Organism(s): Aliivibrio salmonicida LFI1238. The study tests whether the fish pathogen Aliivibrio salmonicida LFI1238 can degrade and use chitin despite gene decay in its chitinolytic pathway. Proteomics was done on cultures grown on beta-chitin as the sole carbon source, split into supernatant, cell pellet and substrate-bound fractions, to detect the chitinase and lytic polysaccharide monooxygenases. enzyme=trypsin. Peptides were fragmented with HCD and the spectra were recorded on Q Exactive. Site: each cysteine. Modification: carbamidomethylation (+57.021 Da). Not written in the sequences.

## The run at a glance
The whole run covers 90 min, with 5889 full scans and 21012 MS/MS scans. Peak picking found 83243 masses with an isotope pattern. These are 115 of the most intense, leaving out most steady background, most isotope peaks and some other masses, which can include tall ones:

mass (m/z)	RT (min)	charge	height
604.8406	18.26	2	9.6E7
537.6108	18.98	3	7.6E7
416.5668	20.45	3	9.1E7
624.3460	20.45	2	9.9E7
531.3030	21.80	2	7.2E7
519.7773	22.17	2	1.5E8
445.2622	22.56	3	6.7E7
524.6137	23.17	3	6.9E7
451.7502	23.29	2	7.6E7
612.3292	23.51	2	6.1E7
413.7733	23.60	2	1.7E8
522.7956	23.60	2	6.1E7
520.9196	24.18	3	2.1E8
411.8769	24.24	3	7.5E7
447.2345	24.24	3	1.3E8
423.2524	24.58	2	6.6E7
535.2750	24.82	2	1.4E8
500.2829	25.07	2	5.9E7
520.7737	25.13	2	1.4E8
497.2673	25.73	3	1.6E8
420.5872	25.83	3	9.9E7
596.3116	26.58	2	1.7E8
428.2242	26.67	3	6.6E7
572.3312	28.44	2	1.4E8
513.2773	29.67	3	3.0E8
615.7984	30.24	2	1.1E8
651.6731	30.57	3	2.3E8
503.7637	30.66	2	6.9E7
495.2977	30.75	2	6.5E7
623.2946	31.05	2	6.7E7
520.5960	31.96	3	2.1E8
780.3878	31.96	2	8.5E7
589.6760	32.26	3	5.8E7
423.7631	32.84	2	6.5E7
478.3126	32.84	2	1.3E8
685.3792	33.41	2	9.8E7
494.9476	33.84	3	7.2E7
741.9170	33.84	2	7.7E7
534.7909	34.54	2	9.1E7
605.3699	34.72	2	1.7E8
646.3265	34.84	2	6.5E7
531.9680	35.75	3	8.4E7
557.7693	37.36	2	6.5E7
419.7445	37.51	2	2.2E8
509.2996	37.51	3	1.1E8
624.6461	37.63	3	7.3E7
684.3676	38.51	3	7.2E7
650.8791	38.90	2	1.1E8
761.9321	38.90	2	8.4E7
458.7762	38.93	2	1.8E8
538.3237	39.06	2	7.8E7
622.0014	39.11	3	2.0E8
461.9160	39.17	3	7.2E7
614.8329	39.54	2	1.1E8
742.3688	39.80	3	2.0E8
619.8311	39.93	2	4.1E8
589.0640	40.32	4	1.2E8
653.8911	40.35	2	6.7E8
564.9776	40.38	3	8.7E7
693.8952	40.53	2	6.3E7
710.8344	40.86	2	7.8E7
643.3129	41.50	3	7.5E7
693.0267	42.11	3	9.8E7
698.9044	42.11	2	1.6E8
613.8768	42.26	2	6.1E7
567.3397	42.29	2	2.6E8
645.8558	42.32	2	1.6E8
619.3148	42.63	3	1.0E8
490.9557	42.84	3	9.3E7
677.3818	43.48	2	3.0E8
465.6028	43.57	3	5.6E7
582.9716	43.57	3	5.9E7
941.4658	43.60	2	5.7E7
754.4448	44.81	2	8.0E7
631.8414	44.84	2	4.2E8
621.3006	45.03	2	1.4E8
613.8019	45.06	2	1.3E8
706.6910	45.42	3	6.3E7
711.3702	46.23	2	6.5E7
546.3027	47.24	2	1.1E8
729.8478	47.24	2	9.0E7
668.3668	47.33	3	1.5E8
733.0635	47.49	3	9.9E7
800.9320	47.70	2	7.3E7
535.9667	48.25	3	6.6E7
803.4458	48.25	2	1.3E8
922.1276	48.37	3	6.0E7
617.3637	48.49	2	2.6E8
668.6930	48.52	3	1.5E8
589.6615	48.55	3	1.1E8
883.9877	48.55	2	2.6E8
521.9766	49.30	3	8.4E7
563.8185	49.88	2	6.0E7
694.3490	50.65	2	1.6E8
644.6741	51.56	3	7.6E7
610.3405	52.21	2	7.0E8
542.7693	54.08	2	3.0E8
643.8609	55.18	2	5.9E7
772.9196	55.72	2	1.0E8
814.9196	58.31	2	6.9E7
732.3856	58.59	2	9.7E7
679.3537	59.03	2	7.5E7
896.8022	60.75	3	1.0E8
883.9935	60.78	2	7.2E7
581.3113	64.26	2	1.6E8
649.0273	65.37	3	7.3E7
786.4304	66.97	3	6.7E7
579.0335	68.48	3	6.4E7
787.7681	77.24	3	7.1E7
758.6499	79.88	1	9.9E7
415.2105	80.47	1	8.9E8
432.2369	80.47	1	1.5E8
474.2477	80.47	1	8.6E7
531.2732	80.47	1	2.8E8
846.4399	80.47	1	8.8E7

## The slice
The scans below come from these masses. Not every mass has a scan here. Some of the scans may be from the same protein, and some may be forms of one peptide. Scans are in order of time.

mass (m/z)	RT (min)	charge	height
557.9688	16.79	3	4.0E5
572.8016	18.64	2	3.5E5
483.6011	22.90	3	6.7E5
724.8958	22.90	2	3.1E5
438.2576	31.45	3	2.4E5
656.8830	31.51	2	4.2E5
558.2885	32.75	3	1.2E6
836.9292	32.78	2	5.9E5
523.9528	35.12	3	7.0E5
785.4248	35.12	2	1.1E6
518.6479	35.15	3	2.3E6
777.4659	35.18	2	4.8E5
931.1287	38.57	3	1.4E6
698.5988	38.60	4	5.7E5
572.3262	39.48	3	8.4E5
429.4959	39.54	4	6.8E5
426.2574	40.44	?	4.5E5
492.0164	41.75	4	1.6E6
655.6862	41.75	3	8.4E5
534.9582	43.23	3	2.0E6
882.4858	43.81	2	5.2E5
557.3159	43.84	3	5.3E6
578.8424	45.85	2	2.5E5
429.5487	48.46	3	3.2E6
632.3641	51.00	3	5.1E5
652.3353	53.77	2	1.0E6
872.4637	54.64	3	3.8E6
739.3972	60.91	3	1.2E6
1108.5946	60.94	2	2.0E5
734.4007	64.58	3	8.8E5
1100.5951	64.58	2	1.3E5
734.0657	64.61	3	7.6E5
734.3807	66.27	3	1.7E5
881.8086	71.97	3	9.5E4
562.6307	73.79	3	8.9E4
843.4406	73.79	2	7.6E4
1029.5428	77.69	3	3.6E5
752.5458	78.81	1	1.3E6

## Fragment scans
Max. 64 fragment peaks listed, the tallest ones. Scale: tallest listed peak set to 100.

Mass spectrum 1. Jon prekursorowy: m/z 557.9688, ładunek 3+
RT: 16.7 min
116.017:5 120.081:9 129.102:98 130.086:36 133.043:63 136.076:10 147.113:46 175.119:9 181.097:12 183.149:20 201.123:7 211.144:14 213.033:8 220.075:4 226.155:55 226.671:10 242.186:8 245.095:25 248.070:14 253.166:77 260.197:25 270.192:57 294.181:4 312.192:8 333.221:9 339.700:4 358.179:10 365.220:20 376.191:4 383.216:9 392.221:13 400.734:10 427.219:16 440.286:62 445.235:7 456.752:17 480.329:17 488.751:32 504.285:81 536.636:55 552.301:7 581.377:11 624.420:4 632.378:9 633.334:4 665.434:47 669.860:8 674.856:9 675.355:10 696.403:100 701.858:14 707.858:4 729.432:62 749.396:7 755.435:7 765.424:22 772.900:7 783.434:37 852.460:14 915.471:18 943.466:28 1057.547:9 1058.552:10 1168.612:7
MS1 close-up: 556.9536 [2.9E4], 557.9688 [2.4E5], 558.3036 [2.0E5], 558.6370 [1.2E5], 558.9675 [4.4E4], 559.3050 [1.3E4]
Proposed sequence: LRPLTDSCPKPM(ox)LK - secure
Annotation: 696.403 = b6, 129.102 = y1-H2O, 504.285 = y4, 253.166 = b2-NH3, 133.043 = immonium C(cam), 440.286 = y4-CH4SO, 729.432 = y6, 270.192 = b2, 536.636 = precursor-CH4SO³⁺, 226.155 = internal PK, 665.434 = y6-CH4SO, 147.113 = y1, 783.434 = b7, 130.086 = y1-NH3, 488.751 = y8²⁺, 943.466 = b8, 245.095 = internal PM(ox), 260.197 = y2, 765.424 = b7-H2O, 183.149 = internal PL-CO, 365.220 = y6²⁺, 915.471 = a8, 480.329 = b4, 456.752 = y8-CH4SO²⁺, 427.219 = internal PLTD, 701.858 = y12²⁺, 248.070 = internal SC, 211.144 = internal PL, 392.221 = b7²⁺, 581.377 = b5, 358.179 = internal PM(ox)L, 383.216 = b7-H2O²⁺, 175.119 = b3-H2O²⁺, 632.378 = y5, 333.221 = y6-CH4SO²⁺, 312.192 = internal PLT, 242.186 = y2-H2O, 669.860 = y12-CH4SO²⁺, 445.235 = y7²⁺, 1168.612 = b10, 755.435 = a7, 339.700 = b6-H2O²⁺, 633.334 = b11²⁺, 294.181 = internal PLT-H2O, 220.075 = internal SC-CO

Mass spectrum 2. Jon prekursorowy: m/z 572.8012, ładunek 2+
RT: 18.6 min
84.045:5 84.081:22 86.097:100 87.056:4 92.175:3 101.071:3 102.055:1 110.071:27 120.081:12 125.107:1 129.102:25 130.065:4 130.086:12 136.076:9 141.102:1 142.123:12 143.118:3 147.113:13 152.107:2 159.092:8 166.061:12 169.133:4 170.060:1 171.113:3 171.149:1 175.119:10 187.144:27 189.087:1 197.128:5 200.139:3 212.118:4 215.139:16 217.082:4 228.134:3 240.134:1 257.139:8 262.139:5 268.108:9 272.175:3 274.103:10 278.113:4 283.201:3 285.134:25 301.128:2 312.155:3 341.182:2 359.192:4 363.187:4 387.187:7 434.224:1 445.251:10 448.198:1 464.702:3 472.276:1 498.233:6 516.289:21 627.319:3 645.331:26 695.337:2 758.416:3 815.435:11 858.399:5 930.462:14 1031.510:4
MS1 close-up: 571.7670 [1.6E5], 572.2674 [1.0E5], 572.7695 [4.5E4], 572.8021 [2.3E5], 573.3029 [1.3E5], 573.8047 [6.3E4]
Proposed sequence: ITDGLEAGGGVR - secure
Annotation: 86.097 = immonium L/I, 187.144 = a2, 645.331 = y7, 516.289 = y6, 215.139 = b2, 930.462 = y10, 815.435 = y9, 175.119 = y1, 445.251 = y5, 274.103 = internal TDG, 387.187 = b4, 197.128 = b2-H2O, 84.045 = immonium E-H2O, 217.082 = internal TD, 1031.510 = y11, 359.192 = a4, 627.319 = y7-H2O, 143.118 = internal GL-CO, 312.155 = b3-H2O, 758.416 = y8, 171.113 = internal GL, 102.055 = immonium E, 189.087 = internal TD-CO
Further peaks fit a co-eluting peptide: FHYNFATDK (2+, m/z 571.77): 147.113 = y1, 262.139 = y2, 285.134 = b2, 363.187 = y3, 434.224 = y4, 448.198 = b3, 695.337 = y6, 858.399 = y7

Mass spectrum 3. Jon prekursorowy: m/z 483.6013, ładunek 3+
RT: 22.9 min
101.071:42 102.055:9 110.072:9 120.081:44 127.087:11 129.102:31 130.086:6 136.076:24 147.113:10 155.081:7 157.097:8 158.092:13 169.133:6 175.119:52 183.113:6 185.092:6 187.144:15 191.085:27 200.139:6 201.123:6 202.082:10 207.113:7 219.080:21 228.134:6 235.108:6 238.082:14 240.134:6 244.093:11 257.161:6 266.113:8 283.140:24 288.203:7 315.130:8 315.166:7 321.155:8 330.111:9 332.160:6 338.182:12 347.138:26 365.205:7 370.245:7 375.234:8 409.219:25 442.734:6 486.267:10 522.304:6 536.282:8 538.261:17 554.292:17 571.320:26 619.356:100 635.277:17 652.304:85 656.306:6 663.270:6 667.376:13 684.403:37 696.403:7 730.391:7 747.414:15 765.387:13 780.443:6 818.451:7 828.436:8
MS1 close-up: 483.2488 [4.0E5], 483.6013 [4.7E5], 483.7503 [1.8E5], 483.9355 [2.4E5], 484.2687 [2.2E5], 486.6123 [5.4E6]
Proposed sequence: KQISNLLNEAYR - secure
Annotation: 652.304 = y5, 175.119 = y1, 120.081 = b2-H2O²⁺, 101.071 = immonium Q, 684.403 = b6, 571.320 = b5, 409.219 = y3, 136.076 = immonium Y, 554.292 = b5-NH3, 538.261 = y4, 635.277 = y5-NH3, 158.092 = y1-NH3, 765.387 = y6, 667.376 = b6-NH3, 338.182 = y2, 244.093 = internal NE, 202.082 = internal SN, 102.055 = immonium E, 321.155 = y2-NH3, 315.130 = internal NEA, 207.113 = internal AY-CO, 315.166 = internal ISN, 370.245 = b3, 200.139 = internal NL-CO, 228.134 = internal NL, 240.134 = b2-NH3, 201.123 = internal IS, 235.108 = internal AY, 257.161 = b2, 183.113 = internal IS-H2O

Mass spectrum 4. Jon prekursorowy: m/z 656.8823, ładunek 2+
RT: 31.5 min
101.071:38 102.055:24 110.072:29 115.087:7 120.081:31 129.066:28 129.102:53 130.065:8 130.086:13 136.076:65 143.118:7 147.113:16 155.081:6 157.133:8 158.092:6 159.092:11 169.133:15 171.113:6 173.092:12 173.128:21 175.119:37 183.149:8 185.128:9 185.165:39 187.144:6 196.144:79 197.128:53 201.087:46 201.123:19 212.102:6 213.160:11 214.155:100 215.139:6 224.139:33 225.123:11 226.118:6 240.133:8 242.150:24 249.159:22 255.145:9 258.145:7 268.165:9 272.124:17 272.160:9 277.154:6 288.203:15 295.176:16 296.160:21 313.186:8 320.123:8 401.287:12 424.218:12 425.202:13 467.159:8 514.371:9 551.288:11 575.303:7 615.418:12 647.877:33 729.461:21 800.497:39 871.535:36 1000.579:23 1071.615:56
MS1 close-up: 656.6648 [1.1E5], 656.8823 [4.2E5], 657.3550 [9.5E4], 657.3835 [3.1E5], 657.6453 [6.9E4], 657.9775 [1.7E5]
Proposed sequence: QIAEAANTLIIR - secure
Annotation: 214.155 = a2, 1071.615 = y10, 197.128 = internal TL-H2O, 201.087 = internal AE, 800.497 = y7, 101.071 = a1, 175.119 = y1, 871.535 = y8, 224.139 = b2-H2O, 647.877 = precursor-H2O²⁺, 102.055 = immonium E, 242.150 = b2, 1000.579 = y9, 296.160 = b3-NH3, 729.461 = y6, 272.124 = internal AEA, 295.176 = b3-H2O, 288.203 = y2, 425.202 = b4-NH3, 173.092 = internal AE-CO, 615.418 = y5, 401.287 = y3, 424.218 = b4-H2O, 225.123 = b2-NH3, 185.128 = internal IA, 514.371 = y4, 313.186 = b3, 157.133 = internal IA-CO, 187.144 = internal TL-CO, 215.139 = internal TL, 158.092 = y1-NH3

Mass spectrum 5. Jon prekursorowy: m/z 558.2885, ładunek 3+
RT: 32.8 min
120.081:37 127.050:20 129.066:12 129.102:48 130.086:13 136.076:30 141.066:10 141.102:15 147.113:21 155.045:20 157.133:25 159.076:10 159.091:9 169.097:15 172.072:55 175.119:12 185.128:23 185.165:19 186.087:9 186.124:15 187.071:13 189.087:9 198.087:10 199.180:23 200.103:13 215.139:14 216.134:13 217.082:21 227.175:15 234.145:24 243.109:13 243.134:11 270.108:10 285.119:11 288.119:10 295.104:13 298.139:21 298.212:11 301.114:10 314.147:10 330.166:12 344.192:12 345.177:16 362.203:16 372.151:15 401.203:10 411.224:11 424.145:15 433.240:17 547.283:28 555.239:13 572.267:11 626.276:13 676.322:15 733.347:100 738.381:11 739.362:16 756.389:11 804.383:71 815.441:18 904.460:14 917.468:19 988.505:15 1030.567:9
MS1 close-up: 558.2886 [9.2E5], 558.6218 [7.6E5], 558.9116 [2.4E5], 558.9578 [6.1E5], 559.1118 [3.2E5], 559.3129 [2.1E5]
Proposed sequence: GNASEIIALAGENAQSK - secure
Annotation: 733.347 = y7, 804.383 = y8, 172.072 = b2, 129.102 = y1-H2O, 547.283 = y5, 157.133 = internal IA-CO, 234.145 = y2, 185.128 = internal IA, 199.180 = internal II-CO, 217.082 = internal SE, 147.113 = y1, 155.045 = b2-NH3, 917.468 = y9, 433.240 = y4, 362.203 = y3, 345.177 = y3-NH3, 739.362 = b8-NH3, 676.322 = y6, 372.151 = internal AGEN, 988.505 = y10, 227.175 = internal II, 215.139 = internal EI-CO, 130.086 = y1-NH3, 216.134 = y2-H2O, 243.109 = b3, 200.103 = internal AQ, 555.239 = b6-NH3, 187.071 = internal GE, 330.166 = internal SEI, 344.192 = y3-H2O, 129.066 = internal AG, 572.267 = b6, 243.134 = internal EI, 738.381 = b8-H2O, 298.212 = internal IIA, 756.389 = b8, 314.147 = internal NAQ, 401.203 = internal ASEI, 288.119 = internal ASE, 141.066 = internal AS-H2O, 159.076 = internal AS, 270.108 = internal ASE-H2O, 301.114 = internal GEN, 186.087 = internal NA, 189.087 = internal SE-CO

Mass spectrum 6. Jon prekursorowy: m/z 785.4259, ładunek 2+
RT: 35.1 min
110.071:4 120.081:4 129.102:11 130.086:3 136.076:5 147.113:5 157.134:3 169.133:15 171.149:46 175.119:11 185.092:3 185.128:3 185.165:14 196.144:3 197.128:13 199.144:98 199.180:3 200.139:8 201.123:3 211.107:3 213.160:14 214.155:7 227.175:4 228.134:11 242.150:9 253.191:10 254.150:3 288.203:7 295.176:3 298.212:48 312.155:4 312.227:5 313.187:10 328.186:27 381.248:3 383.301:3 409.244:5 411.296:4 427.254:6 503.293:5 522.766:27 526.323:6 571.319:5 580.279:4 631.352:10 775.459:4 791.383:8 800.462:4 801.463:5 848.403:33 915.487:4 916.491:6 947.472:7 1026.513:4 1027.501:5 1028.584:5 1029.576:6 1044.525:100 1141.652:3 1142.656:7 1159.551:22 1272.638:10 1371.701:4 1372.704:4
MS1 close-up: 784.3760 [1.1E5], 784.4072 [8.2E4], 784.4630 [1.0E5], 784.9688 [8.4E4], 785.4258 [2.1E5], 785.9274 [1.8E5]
Proposed sequence: VVVLDPVGCGASQLR - secure
Annotation: 1044.525 = y10, 199.144 = b2, 298.212 = b3, 171.149 = a2, 848.403 = y8, 328.186 = internal VLD, 522.766 = y10²⁺, 1159.551 = y11, 169.133 = internal PV-CO, 213.160 = internal VL, 185.165 = internal VL-CO, 197.128 = internal PV, 175.119 = y1, 631.352 = y6, 1272.638 = y12, 242.150 = internal QL, 791.383 = y7, 947.472 = y9, 288.203 = y2, 214.155 = internal QL-CO, 427.254 = internal VVLD, 526.323 = b5, 312.227 = internal VVL, 1027.501 = y10-NH3, 503.293 = y4, 580.279 = y11²⁺, 312.155 = internal DPV, 1372.704 = y13 isotope, 411.296 = b4, 1371.701 = y13, 1026.513 = y10-H2O, 254.150 = internal PVG, 383.301 = a4

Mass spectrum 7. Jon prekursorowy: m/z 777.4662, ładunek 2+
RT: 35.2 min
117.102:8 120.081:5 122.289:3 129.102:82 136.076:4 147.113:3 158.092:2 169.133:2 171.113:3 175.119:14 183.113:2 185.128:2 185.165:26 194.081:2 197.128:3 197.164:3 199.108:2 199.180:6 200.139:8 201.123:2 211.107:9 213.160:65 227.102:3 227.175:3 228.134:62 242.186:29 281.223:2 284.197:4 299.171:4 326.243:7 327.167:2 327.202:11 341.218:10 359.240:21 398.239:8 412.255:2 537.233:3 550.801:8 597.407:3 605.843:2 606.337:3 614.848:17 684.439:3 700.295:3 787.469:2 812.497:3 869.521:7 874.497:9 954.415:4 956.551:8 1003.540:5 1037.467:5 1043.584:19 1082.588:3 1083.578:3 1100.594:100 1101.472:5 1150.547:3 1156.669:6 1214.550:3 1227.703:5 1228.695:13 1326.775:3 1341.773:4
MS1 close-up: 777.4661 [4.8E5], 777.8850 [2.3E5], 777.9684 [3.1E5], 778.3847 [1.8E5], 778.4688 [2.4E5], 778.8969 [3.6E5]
Proposed sequence: VLIKPESTIVDALR - secure
Annotation: 1100.594 = y10, 213.160 = b2, 242.186 = internal IK, 185.165 = a2, 359.240 = y3, 614.848 = y11²⁺, 175.119 = y1, 1228.695 = y11, 874.497 = y8, 550.801 = y10²⁺, 326.243 = b3, 199.180 = internal LI-CO, 1003.540 = y9, 1341.773 = y12, 227.102 = internal PE, 606.337 = y11-NH3²⁺, 1082.588 = y10-H2O, 227.175 = internal LI, 199.108 = internal PE-CO, 605.843 = y11-H2O²⁺, 185.128 = internal AL, 787.469 = y7, 158.092 = y1-NH3

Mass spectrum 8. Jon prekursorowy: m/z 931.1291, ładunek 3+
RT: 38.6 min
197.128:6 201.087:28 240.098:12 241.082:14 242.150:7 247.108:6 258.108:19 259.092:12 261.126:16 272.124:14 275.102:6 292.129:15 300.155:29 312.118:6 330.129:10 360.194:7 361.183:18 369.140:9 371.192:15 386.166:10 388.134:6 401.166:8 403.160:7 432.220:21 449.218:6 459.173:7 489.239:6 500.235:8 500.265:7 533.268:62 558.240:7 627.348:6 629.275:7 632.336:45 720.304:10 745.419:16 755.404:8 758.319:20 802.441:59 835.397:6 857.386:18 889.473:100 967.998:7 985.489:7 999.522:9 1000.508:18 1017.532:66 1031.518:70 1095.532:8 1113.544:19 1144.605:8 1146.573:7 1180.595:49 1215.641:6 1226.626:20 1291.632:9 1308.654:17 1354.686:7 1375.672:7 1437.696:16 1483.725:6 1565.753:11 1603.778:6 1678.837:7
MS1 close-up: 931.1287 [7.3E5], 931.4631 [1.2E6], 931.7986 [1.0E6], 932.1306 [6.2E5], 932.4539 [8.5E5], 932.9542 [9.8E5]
Proposed sequence: VAEAEEEVKQIQEQYQSGLVTAGER - secure
Annotation: 889.473 = y9, 1017.532 = y10, 533.268 = y5, 802.441 = y8, 1180.595 = y11, 632.336 = y6, 300.155 = b3, 201.087 = internal AE, 432.220 = y4, 1226.626 = b11, 758.319 = b7, 258.108 = internal QE, 1113.544 = b10, 1000.508 = y10-NH3, 361.183 = y3, 857.386 = b8, 1308.654 = y12, 745.419 = y7, 1437.696 = y13, 371.192 = b4, 292.129 = internal QY, 272.124 = internal AEA, 241.082 = internal EE-H2O, 259.092 = internal EE, 240.098 = internal QE-H2O, 1565.753 = y14, 330.129 = internal EAE, 386.166 = internal QEQ, 1291.632 = y12-NH3, 999.522 = y10-H2O, 500.235 = b5, 401.166 = internal AEAE, 1095.532 = b10-H2O, 242.150 = internal QI, 1146.573 = y20²⁺, 967.998 = y17²⁺, 629.275 = b6, 1354.686 = b12, 459.173 = internal EAEE, 500.265 = y10-H2O²⁺, 1678.837 = y15, 985.489 = b9, 1483.725 = b13, 312.118 = internal EAE-H2O, 388.134 = internal EEE

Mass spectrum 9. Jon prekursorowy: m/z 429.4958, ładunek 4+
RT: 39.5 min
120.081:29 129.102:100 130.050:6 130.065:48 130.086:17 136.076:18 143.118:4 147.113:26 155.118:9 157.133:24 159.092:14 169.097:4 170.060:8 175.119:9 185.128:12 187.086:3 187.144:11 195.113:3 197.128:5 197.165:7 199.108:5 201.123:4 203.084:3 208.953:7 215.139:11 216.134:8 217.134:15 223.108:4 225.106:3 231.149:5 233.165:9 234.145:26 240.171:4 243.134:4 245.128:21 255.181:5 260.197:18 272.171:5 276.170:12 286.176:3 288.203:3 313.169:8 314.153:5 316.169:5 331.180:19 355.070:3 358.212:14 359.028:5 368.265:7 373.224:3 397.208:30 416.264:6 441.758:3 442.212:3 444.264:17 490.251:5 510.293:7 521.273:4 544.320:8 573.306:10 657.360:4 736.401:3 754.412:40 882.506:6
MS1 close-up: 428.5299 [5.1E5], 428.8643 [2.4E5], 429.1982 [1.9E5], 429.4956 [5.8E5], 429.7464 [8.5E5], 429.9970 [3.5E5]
Proposed sequence: KMALELFKPFIYSK - secure
Annotation: 129.102 = y1-H2O, 754.412 = y6, 397.208 = y3, 120.081 = immonium F, 147.113 = y1, 234.145 = y2, 331.180 = b3, 136.076 = immonium Y, 444.264 = b4, 130.086 = y1-NH3, 358.212 = internal PFI, 573.306 = b5, 313.169 = b3-H2O, 216.134 = y2-H2O, 510.293 = y4, 882.506 = y7, 314.153 = b3-NH3, 199.108 = y3²⁺, 316.169 = internal MAL, 521.273 = internal PFIY, 657.360 = y5, 373.224 = internal FKP, 441.758 = y7²⁺, 736.401 = y6-H2O

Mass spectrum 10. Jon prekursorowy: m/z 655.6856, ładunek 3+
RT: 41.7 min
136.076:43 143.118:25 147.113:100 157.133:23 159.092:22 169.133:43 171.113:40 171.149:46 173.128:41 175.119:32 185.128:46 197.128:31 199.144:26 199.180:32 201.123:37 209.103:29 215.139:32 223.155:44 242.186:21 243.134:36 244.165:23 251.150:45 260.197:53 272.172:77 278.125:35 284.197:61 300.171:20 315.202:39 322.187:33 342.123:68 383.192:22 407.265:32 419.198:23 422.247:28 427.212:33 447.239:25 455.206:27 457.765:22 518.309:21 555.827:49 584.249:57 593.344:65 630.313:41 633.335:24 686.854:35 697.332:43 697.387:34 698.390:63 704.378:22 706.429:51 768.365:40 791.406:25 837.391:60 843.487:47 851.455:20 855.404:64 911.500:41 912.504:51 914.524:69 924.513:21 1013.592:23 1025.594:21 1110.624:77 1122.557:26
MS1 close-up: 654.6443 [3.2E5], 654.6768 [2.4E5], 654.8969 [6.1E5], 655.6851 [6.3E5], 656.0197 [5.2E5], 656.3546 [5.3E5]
Proposed sequence: M(ox)GHIELASPVAHIWFLK - secure
Annotation: 147.113 = y1, 914.524 = y7, 342.123 = b3, 593.344 = y4, 855.404 = b8, 837.391 = b8-H2O, 584.249 = b5, 260.197 = y2, 706.429 = y5, 555.827 = y9²⁺, 843.487 = y6, 185.128 = internal LA, 251.150 = internal HI, 223.155 = internal HI-CO, 697.332 = b6, 169.133 = internal PV-CO, 630.313 = b12²⁺, 768.365 = b7, 171.113 = internal VA, 243.134 = internal IE, 686.854 = b13²⁺, 278.125 = b3-CH4SO, 427.212 = a4, 322.187 = internal AHI, 215.139 = internal IE-CO, 407.265 = y3, 197.128 = internal PV, 209.103 = internal AH, 422.247 = y6²⁺, 455.206 = b4, 1122.557 = b11, 791.406 = b8-CH4SO, 143.118 = internal VA-CO, 447.239 = internal IWF, 633.335 = b6-CH4SO, 157.133 = internal LA-CO, 419.198 = b8-H2O²⁺, 1013.592 = y8, 159.092 = immonium W, 457.765 = y7²⁺, 518.309 = internal PVAHI, 242.186 = y2-H2O, 300.171 = internal IW

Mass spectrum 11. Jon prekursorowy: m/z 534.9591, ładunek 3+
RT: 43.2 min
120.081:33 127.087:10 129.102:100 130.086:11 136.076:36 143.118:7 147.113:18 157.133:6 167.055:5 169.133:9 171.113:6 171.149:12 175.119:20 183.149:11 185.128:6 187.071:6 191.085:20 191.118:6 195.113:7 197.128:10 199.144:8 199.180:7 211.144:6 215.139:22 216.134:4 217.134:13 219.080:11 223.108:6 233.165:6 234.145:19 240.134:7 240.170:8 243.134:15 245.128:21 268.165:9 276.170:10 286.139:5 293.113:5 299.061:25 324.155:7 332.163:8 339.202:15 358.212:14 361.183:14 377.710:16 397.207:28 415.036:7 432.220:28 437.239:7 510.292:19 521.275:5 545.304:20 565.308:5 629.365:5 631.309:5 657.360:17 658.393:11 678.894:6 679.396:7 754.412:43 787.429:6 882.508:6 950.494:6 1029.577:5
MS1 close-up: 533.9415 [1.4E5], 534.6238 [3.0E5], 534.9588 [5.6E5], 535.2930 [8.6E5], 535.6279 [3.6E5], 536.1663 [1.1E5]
Relative to scan 9, this peptide measures about 112.10 Da lighter. Recurring here: that scan's y1, y2, y3, y4, y5, y6 and y7. Shifted by that mass: that scan's b3 to 219.080 (b2 here), b4 to 332.163 (b3 here).
Proposed sequence: M(ox)ALELFKPFIYSK - secure
Annotation: 129.102 = y1-H2O, 754.412 = y6, 136.076 = immonium Y, 120.081 = immonium F, 397.207 = y3, 191.085 = a2, 510.292 = y4, 234.145 = y2, 147.113 = y1, 657.360 = y5, 377.710 = y6²⁺, 358.212 = internal PFI, 130.086 = y1-NH3, 219.080 = b2, 268.165 = b3-CH4SO, 332.163 = b3, 882.508 = y7, 1029.577 = y8, 521.275 = internal PFIY, 216.134 = y2-H2O

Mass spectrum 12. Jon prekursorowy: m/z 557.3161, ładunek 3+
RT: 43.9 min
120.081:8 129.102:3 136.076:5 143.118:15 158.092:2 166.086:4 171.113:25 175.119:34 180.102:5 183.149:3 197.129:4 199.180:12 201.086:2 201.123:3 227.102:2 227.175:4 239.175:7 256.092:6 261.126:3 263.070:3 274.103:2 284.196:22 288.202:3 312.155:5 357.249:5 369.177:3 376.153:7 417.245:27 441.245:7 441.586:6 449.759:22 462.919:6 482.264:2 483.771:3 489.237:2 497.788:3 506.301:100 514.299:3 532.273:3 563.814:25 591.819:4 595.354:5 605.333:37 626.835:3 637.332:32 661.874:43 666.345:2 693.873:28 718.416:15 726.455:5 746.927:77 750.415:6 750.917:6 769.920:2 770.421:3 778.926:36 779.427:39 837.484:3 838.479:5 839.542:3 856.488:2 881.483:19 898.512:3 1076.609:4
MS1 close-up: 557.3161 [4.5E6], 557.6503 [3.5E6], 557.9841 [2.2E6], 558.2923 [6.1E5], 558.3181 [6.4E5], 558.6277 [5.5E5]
Proposed sequence: IGLLM(ox)DIPLRDIER - secure
Annotation: 506.301 = y8²⁺, 746.927 = y13-CH4SO²⁺, 661.874 = y11-CH4SO²⁺, 779.427 = y13²⁺ isotope, 605.333 = y10-CH4SO²⁺, 778.926 = y13²⁺, 175.119 = y1, 637.332 = y10²⁺, 693.873 = y11²⁺, 417.245 = y3, 171.113 = b2, 563.814 = y9²⁺, 449.759 = y7²⁺, 284.196 = b3, 881.483 = y7-NH3, 143.118 = a2, 718.416 = y12-CH4SO²⁺, 199.180 = internal LL-CO, 441.245 = y7-NH3²⁺, 376.153 = internal LM(ox)D, 750.917 = y12²⁺ isotope, 750.415 = y12²⁺, 462.919 = y11³⁺, 595.354 = internal PLRDI, 227.175 = internal LL, 263.070 = internal M(ox)D, 532.273 = y4, 497.788 = y8-NH3²⁺, 261.126 = internal LM(ox), 770.421 = y13-H2O²⁺ isotope, 898.512 = y7, 158.092 = y1-NH3, 489.237 = internal LLM(ox)D, 769.920 = y13-H2O²⁺

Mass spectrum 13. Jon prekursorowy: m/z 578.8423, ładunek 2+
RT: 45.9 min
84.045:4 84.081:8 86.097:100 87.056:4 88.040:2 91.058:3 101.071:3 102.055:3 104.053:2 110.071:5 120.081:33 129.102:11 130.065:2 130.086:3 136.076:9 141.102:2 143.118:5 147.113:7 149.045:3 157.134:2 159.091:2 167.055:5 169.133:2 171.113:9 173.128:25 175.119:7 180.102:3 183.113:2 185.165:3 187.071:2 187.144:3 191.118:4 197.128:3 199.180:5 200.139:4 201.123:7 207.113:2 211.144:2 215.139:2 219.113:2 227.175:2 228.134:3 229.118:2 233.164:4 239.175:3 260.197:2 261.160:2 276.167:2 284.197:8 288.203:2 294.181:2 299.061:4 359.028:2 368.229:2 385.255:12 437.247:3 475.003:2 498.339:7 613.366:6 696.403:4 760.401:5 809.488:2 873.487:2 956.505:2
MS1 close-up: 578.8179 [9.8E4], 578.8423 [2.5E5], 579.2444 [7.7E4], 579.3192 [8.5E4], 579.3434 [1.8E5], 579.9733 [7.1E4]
Compared with scan 12, the neutral mass is about 513.26 Da lighter. Recurring here: that scan's b2, b3 and y1. Moved by the same mass, divided by the ion's charge: that scan's y7 to 385.255 (y3 here), y11²⁺ to 437.247 (y7²⁺ here).
Proposed sequence: IGLLM(ox)DIPLR - secure
Annotation: 86.097 = immonium L/I, 385.255 = y3, 171.113 = b2, 284.197 = b3, 175.119 = y1, 498.339 = y4, 201.123 = internal DI-CO, 613.366 = y5, 199.180 = internal LL-CO, 143.118 = a2, 760.401 = y6, 696.403 = y6-CH4SO, 437.247 = y7²⁺, 288.203 = y2, 873.487 = y7, 211.144 = internal IP, 88.040 = immonium D, 104.053 = immonium M, 809.488 = y7-CH4SO, 227.175 = internal LL, 229.118 = internal DI, 368.229 = y3-NH3

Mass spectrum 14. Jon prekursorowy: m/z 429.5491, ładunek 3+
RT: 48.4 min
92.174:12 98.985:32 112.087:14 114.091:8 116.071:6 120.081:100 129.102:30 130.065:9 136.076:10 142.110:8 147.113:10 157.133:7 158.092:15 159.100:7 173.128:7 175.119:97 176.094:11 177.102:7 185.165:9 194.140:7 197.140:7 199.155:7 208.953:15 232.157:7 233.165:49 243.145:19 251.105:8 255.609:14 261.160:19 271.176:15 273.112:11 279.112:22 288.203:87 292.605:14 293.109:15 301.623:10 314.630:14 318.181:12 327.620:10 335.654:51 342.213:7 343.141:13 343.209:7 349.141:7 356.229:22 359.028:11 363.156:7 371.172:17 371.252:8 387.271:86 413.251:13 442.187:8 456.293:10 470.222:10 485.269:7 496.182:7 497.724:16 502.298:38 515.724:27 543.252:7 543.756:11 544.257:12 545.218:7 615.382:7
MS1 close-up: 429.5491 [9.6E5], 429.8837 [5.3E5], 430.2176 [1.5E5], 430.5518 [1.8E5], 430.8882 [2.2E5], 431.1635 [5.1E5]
Proposed sequence: not identified

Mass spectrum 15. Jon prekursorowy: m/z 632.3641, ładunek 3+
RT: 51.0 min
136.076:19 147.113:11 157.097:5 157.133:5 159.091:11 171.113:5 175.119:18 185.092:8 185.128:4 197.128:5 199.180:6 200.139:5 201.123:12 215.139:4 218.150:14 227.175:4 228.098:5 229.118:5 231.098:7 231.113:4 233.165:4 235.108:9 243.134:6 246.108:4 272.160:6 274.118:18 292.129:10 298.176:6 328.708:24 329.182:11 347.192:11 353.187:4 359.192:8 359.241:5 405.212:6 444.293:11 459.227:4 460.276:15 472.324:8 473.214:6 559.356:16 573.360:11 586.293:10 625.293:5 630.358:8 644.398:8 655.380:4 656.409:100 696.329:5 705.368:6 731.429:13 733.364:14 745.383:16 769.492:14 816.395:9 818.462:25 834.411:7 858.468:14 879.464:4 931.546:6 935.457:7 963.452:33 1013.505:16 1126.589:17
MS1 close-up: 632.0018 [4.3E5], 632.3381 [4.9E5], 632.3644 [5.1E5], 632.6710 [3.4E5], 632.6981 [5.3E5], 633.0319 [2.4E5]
Proposed sequence: unknown
Some peaks fit a peptide that may have been co-isolated: SNRDLFTELSSAIIEAK (3+, m/z 632.00): 147.113 = y1, 218.150 = y2, 347.192 = y3, 460.276 = y4, 573.360 = y5, 586.293 = b5, 644.398 = y6, 731.429 = y7, 733.364 = b6, 818.462 = y8, 834.411 = b7, 931.546 = y9, 963.452 = b8

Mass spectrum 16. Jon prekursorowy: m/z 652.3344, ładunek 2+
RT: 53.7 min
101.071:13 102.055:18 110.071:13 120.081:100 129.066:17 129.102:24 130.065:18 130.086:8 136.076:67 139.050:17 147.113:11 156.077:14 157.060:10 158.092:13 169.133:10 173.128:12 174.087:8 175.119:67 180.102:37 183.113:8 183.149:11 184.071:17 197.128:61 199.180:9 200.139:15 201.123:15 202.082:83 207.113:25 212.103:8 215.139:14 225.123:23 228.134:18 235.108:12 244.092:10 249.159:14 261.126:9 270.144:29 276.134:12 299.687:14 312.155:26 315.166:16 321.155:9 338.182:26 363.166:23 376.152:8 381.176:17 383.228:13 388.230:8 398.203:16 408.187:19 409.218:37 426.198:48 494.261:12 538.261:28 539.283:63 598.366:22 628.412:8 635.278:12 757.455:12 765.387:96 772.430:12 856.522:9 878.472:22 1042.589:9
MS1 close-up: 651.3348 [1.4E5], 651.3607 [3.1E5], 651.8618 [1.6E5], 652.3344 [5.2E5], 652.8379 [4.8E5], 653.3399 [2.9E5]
Relative to scan 3, the neutral mass is about 145.13 Da lighter. Shared peaks include that scan's y1, y2, y3, y4 and y6. Shifted by that mass: that scan's b3 to 225.123 (b2 here), b5 to 426.198 (b4 here), b6 to 539.283 (b5 here).
Proposed sequence: (pyro)-QISNLLNEAYR - secure
Annotation: 765.387 = y6, 202.082 = internal SN, 175.119 = y1, 136.076 = immonium Y, 539.283 = b5, 197.128 = a2, 426.198 = b4, 409.218 = y3, 538.261 = y4, 312.155 = b3, 338.182 = y2, 207.113 = b2-H2O, 225.123 = b2, 878.472 = y7, 408.187 = b4-H2O, 228.134 = internal NL, 102.055 = immonium E, 184.071 = internal SN-H2O, 315.166 = internal ISN, 398.203 = a4, 200.139 = internal NL-CO, 201.123 = internal IS, 158.092 = y1-NH3, 101.071 = immonium Q, 635.278 = y5-NH3, 235.108 = internal AY, 173.128 = internal IS-CO, 244.092 = internal NE, 321.155 = y2-NH3, 183.113 = internal IS-H2O, 174.087 = internal SN-CO

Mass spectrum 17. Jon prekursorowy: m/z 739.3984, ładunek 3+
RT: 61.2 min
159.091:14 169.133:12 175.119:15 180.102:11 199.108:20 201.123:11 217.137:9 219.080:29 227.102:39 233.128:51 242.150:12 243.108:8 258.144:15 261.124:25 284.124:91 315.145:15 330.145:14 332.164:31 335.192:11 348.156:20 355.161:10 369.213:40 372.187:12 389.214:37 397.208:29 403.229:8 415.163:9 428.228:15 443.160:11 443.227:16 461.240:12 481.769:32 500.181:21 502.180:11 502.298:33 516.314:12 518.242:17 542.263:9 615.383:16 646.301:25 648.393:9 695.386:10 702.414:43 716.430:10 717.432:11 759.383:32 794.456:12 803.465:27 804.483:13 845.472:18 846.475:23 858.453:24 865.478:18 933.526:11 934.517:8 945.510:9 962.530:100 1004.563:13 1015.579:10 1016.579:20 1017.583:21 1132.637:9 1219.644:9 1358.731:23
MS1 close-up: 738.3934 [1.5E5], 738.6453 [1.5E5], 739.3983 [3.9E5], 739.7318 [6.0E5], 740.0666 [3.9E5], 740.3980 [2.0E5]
Proposed sequence: AM(ox)LWQIVPEGLPYSIINQK - secure
Annotation: 962.530 = y8, 284.124 = internal PEG, 233.128 = internal PY-CO, 702.414 = y6, 227.102 = internal PE, 389.214 = y3, 502.298 = y4, 759.383 = b6, 481.769 = y8²⁺, 332.164 = b3, 219.080 = b2, 397.208 = internal PEGL, 261.124 = internal PY, 646.301 = b5, 858.453 = b7, 1358.731 = y12, 199.108 = internal PE-CO, 348.156 = internal PYS, 865.478 = y7, 518.242 = b4, 615.383 = y5, 428.228 = internal LWQ, 315.145 = internal WQ, 258.144 = y2-NH3, 330.145 = internal PYS-H2O, 159.091 = immonium W, 372.187 = y3-NH3, 461.240 = internal LPYS, 242.150 = internal QI, 794.456 = b7-CH4SO, 201.123 = internal SI, 695.386 = b6-CH4SO, 945.510 = y8-NH3, 1132.637 = y10, 243.108 = internal NQ

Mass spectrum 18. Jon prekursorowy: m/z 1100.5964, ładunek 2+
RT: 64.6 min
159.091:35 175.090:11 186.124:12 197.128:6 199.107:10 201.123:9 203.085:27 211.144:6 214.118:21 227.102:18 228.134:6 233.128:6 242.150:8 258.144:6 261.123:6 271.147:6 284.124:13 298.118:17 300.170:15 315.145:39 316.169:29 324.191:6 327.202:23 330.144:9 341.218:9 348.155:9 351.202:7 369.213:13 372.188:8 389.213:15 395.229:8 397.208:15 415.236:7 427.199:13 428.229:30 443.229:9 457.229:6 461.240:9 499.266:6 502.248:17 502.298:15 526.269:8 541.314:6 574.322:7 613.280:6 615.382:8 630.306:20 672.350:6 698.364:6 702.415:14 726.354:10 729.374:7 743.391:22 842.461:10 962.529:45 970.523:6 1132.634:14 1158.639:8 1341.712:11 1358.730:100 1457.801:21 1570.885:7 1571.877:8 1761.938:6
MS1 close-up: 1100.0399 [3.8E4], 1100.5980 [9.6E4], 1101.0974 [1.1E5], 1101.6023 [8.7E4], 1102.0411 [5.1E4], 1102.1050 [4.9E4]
Relative to scan 17, the neutral mass is about 16.00 Da lighter. The peaks in common include that scan's y3, y4, y5, y6, y8, y10 and y12. Shifted by that mass: that scan's b2 to 203.085, b3 to 316.169, b4 to 502.248, b5 to 630.306, b6 to 743.391.
Proposed sequence: AMLWQIVPEGLPYSIINQK - secure
Annotation: 1358.730 = y12, 962.529 = y8, 315.145 = internal WQ, 159.091 = immonium W, 428.229 = internal LWQ, 316.169 = b3, 203.085 = b2, 743.391 = b6, 1457.801 = y13, 630.306 = b5, 227.102 = internal PE, 502.248 = b4, 300.170 = internal LW, 502.298 = y4, 397.208 = internal PEGL, 389.213 = y3, 702.415 = y6, 1132.634 = y10, 284.124 = internal PEG, 175.090 = a2, 1341.712 = y12-NH3, 842.461 = b7, 199.107 = internal PE-CO, 201.123 = internal SI, 330.144 = internal PYS-H2O, 341.218 = internal QIV, 461.240 = internal LPYS, 348.155 = internal PYS, 615.382 = y5, 242.150 = internal QI, 1571.877 = y14 isotope, 372.188 = y3-NH3, 574.322 = internal PYSII, 1570.885 = y14, 197.128 = internal VP, 211.144 = internal LP, 261.123 = internal PY, 233.128 = internal PY-CO, 228.134 = internal IN, 258.144 = y2-NH3, 541.314 = internal LWQI, 613.280 = b5-NH3

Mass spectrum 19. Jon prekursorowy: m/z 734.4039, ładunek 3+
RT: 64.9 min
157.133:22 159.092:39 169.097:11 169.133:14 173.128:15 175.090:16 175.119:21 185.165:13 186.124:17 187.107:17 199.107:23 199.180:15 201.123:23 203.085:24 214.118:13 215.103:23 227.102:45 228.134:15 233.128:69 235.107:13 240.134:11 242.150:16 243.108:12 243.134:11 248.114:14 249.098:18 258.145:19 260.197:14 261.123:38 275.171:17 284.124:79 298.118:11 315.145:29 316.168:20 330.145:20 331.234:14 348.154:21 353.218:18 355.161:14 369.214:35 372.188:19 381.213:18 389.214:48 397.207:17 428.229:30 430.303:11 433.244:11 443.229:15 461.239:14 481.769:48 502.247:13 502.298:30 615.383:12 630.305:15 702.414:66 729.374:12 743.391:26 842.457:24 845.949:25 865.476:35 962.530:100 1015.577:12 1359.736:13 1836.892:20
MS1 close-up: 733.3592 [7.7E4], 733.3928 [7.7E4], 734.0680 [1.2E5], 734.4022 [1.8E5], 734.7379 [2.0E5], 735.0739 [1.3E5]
Proposed sequence: AMLWQIVPEGLPYSIINQK via the M+1 peak - secure
Annotation: 962.530 = y8, 284.124 = internal PEG, 702.414 = y6, 481.769 = y8²⁺, 389.214 = y3, 159.092 = immonium W, 865.476 = y7, 502.298 = y4, 428.229 = internal LWQ, 743.391 = b6, 203.085 = b2, 842.457 = b7, 348.154 = internal PYS, 330.145 = internal PYS-H2O, 316.168 = b3, 372.188 = y3-NH3, 258.145 = y2-NH3, 397.207 = internal PEGL, 275.171 = y2, 175.090 = a2, 630.305 = b5, 461.239 = internal LPYS, 502.247 = b4, 615.383 = y5, 433.244 = y7²⁺

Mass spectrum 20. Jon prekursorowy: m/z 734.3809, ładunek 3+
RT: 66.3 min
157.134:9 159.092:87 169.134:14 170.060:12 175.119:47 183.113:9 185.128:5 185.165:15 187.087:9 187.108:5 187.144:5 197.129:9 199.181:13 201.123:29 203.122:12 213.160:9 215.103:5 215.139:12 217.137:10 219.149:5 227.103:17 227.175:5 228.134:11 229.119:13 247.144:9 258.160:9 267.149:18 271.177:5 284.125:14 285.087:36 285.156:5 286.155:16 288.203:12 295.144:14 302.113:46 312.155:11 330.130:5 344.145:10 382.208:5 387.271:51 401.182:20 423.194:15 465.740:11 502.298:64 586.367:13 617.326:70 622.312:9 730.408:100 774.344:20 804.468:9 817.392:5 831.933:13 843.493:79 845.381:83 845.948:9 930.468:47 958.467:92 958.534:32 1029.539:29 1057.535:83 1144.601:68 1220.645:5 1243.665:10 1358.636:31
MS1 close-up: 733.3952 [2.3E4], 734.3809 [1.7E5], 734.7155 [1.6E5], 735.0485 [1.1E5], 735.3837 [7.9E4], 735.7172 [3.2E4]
Proposed sequence: MVEREEAIVWDILDDVIR - secure
Annotation: 730.408 = y6, 958.467 = b8, 159.092 = immonium W, 845.381 = b7, 1057.535 = b9, 843.493 = y7, 617.326 = y5, 1144.601 = y9, 502.298 = y4, 387.271 = y3, 930.468 = a8, 175.119 = y1, 302.113 = internal WD, 1358.636 = b11, 201.123 = internal VE-CO, 1029.539 = a9, 401.182 = internal VWD, 774.344 = b6, 286.155 = internal VW, 423.194 = b7²⁺, 185.165 = internal IV-CO, 229.119 = internal VE, 199.181 = internal IL-CO, 288.203 = y2, 203.122 = a2, 1243.665 = y10, 344.145 = internal LDD, 213.160 = internal IV, 622.312 = b10²⁺, 157.134 = internal AI-CO, 258.160 = internal VW-CO, 187.108 = internal DV-CO, 271.177 = y2-NH3, 227.175 = internal IL, 817.392 = a7, 330.130 = internal EEA, 185.128 = internal AI, 215.103 = internal DV

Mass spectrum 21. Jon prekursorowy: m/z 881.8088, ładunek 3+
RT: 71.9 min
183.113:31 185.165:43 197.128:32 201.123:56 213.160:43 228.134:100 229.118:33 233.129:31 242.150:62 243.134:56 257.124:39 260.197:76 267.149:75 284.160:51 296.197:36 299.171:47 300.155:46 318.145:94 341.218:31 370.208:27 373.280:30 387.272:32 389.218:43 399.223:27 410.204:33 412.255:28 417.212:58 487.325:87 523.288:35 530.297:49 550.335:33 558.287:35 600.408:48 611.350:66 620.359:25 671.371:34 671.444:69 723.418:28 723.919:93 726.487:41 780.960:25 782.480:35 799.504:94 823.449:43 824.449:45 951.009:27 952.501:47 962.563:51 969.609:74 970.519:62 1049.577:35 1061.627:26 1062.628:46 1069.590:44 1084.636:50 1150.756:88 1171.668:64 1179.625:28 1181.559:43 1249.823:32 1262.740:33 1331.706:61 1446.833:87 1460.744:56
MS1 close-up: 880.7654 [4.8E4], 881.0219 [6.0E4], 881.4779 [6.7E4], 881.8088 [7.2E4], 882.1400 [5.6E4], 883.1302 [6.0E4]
Proposed sequence: unassigned

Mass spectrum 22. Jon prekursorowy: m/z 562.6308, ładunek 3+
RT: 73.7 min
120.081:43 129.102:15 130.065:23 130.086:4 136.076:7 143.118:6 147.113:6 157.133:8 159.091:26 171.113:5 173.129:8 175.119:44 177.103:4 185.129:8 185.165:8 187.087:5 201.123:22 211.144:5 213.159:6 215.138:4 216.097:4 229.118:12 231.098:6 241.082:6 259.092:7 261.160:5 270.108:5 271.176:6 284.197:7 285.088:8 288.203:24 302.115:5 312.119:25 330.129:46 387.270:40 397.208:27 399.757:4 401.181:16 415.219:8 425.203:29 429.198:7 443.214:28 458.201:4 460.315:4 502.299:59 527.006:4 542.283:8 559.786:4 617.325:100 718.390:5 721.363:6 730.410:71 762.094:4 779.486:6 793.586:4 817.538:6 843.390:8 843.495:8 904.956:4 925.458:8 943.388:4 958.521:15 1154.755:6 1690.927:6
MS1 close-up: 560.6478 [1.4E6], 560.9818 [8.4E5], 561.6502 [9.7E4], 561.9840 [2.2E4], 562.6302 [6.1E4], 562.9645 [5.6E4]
Compared with scan 20, this peptide measures about 515.25 Da lighter. Recurring here: that scan's y1, y2, y3, y4, y5, y6 and y7. Moved by the same mass: scan 20's b6 to 259.092 (b2 here), b7 to 330.129 (b3 here), b8 to 443.214 (b4 here), b9 to 542.283 (b5 here), b11 to 843.390 (b7 here).
Proposed sequence: EEAIVWDILDDVIR - secure
Annotation: 617.325 = y5, 730.410 = y6, 502.299 = y4, 330.129 = b3, 175.119 = y1, 387.270 = y3, 425.203 = b4-H2O, 443.214 = b4, 159.091 = immonium W, 312.119 = b3-H2O, 288.203 = y2, 201.123 = internal DI-CO, 401.181 = internal VWD, 958.521 = y8, 229.118 = internal DI, 542.283 = b5, 843.390 = b7, 185.165 = internal IV-CO, 415.219 = a4, 185.129 = internal AI, 843.495 = y7, 157.133 = internal AI-CO, 284.197 = internal AIV, 259.092 = b2, 231.098 = a2, 241.082 = b2-H2O, 213.159 = internal IV, 271.176 = y2-NH3, 302.115 = internal WD

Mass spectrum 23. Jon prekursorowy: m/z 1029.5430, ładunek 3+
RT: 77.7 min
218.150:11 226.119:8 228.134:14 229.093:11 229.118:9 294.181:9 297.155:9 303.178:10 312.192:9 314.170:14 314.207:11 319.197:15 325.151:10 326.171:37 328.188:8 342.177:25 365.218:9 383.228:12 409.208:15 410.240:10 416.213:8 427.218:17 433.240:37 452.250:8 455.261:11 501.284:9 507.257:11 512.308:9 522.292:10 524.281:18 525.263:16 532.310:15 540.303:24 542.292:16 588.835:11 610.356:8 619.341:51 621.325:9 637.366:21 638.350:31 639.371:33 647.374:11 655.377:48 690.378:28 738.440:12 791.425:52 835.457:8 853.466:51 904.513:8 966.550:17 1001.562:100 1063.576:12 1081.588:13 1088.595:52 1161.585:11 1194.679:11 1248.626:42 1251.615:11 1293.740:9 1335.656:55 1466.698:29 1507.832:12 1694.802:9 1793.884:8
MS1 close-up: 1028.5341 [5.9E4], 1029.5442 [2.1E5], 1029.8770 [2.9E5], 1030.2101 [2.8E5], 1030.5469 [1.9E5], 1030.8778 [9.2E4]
Proposed sequence: SILNNLPLDTLVVDIMSCSPITASVNTAK - secure
Annotation: 1001.562 = y10, 1335.656 = y13, 1088.595 = y11, 791.425 = y8, 619.341 = y6, 655.377 = b6, 1248.626 = y12, 433.240 = y4, 326.171 = internal PLD, 639.371 = internal PLDTLV, 638.350 = b6-NH3, 1466.698 = y14, 690.378 = y7, 342.177 = internal LNN, 540.303 = internal PLDTL, 637.366 = b6-H2O, 524.281 = b5-H2O, 427.218 = internal PLDT, 525.263 = b5-NH3, 542.292 = b5, 319.197 = y3, 532.310 = y5, 228.134 = internal LN, 314.170 = internal VVD, 1081.588 = b10, 1507.832 = b14, 383.228 = internal PITA, 1063.576 = b10-H2O, 1194.679 = b11, 314.207 = b3, 229.093 = internal NN, 455.261 = internal ILNN, 218.150 = y2, 410.240 = b4-H2O, 229.118 = internal LD, 1293.740 = b12, 501.284 = y10²⁺, 294.181 = internal PIT-H2O, 312.192 = internal PIT, 1694.802 = y16, 1793.884 = y17, 328.188 = internal VDI, 904.513 = y9, 416.213 = y4-NH3

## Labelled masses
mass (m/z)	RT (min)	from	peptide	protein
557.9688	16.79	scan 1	LRPLTDSCPKPM(ox)LK	Nucleotidyl transferase (B6EPC4)
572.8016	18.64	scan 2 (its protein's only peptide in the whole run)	ITDGLEAGGGVR	Exported protein (B6EJ64) (rests on one peptide)
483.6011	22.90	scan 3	KQISNLLNEAYR	rpoC
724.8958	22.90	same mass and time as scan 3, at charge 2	KQISNLLNEAYR	rpoC
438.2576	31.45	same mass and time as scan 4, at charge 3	QIAEAANTLIIR	thiM
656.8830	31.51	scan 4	QIAEAANTLIIR	thiM
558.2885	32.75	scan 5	GNASEIIALAGENAQSK	thiM
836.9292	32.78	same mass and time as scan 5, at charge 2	GNASEIIALAGENAQSK	thiM
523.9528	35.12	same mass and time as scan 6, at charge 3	VVVLDPVGCGASQLR	thiM
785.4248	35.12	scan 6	VVVLDPVGCGASQLR	thiM
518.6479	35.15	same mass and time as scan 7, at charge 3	VLIKPESTIVDALR	Nucleotidyl transferase (B6EPC4)
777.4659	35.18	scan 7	VLIKPESTIVDALR	Nucleotidyl transferase (B6EPC4)
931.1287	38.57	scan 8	VAEAEEEVKQIQEQYQSGLVTAGER	rpoC
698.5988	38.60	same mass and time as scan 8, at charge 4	VAEAEEEVKQIQEQYQSGLVTAGER	rpoC
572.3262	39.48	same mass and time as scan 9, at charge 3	KMALELFKPFIYSK	rpoC
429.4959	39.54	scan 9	KMALELFKPFIYSK	rpoC
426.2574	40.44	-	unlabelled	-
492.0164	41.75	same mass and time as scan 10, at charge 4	M(ox)GHIELASPVAHIWFLK	rpoC
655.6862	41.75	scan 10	M(ox)GHIELASPVAHIWFLK	rpoC
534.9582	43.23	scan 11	M(ox)ALELFKPFIYSK	rpoC
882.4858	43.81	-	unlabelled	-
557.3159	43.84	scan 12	IGLLM(ox)DIPLRDIER	rpoC
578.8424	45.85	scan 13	IGLLM(ox)DIPLR	rpoC
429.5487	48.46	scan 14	unlabelled	-
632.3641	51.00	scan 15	unlabelled	-
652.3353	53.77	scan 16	(pyro)-QISNLLNEAYR	rpoC
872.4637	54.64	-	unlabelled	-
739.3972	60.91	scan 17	AM(ox)LWQIVPEGLPYSIINQK	rpoC
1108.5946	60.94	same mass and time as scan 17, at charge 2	AM(ox)LWQIVPEGLPYSIINQK	rpoC
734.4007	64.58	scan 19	AMLWQIVPEGLPYSIINQK via the M+1 peak	rpoC
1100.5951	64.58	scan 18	AMLWQIVPEGLPYSIINQK	rpoC
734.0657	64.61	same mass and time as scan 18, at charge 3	AMLWQIVPEGLPYSIINQK	rpoC
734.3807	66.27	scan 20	MVEREEAIVWDILDDVIR	rpoC
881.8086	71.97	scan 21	unlabelled	-
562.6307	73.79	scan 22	EEAIVWDILDDVIR	rpoC
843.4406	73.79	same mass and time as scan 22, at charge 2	EEAIVWDILDDVIR	rpoC
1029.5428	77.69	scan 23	SILNNLPLDTLVVDIMSCSPITASVNTAK	Nucleotidyl transferase (B6EPC4)
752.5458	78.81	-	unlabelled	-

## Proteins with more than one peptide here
- Scans 1, 7 and 23: 3 peptides of Nucleotidyl transferase (VSAL_I0167, B6EPC4). These scans cover residues 8-21, 52-80 and 133-146 of its 352 residues.
- Scans 3, 8, 9, 10, 11, 12, 13, 16, 17, 18, 19, 20 and 22: 11 peptides of DNA-directed RNA polymerase subunit beta' (rpoC, B6ENR2). These scans cover residues 102-118, 124-137, 371-384, 400-417, 577-595, 599-610 and 654-678 of its 1401 residues.
- Scans 4, 5 and 6: 3 peptides of Hydroxyethylthiazole kinase (thiM, B6ERB4). These scans cover residues 90-104 and 110-138 of its 264 residues.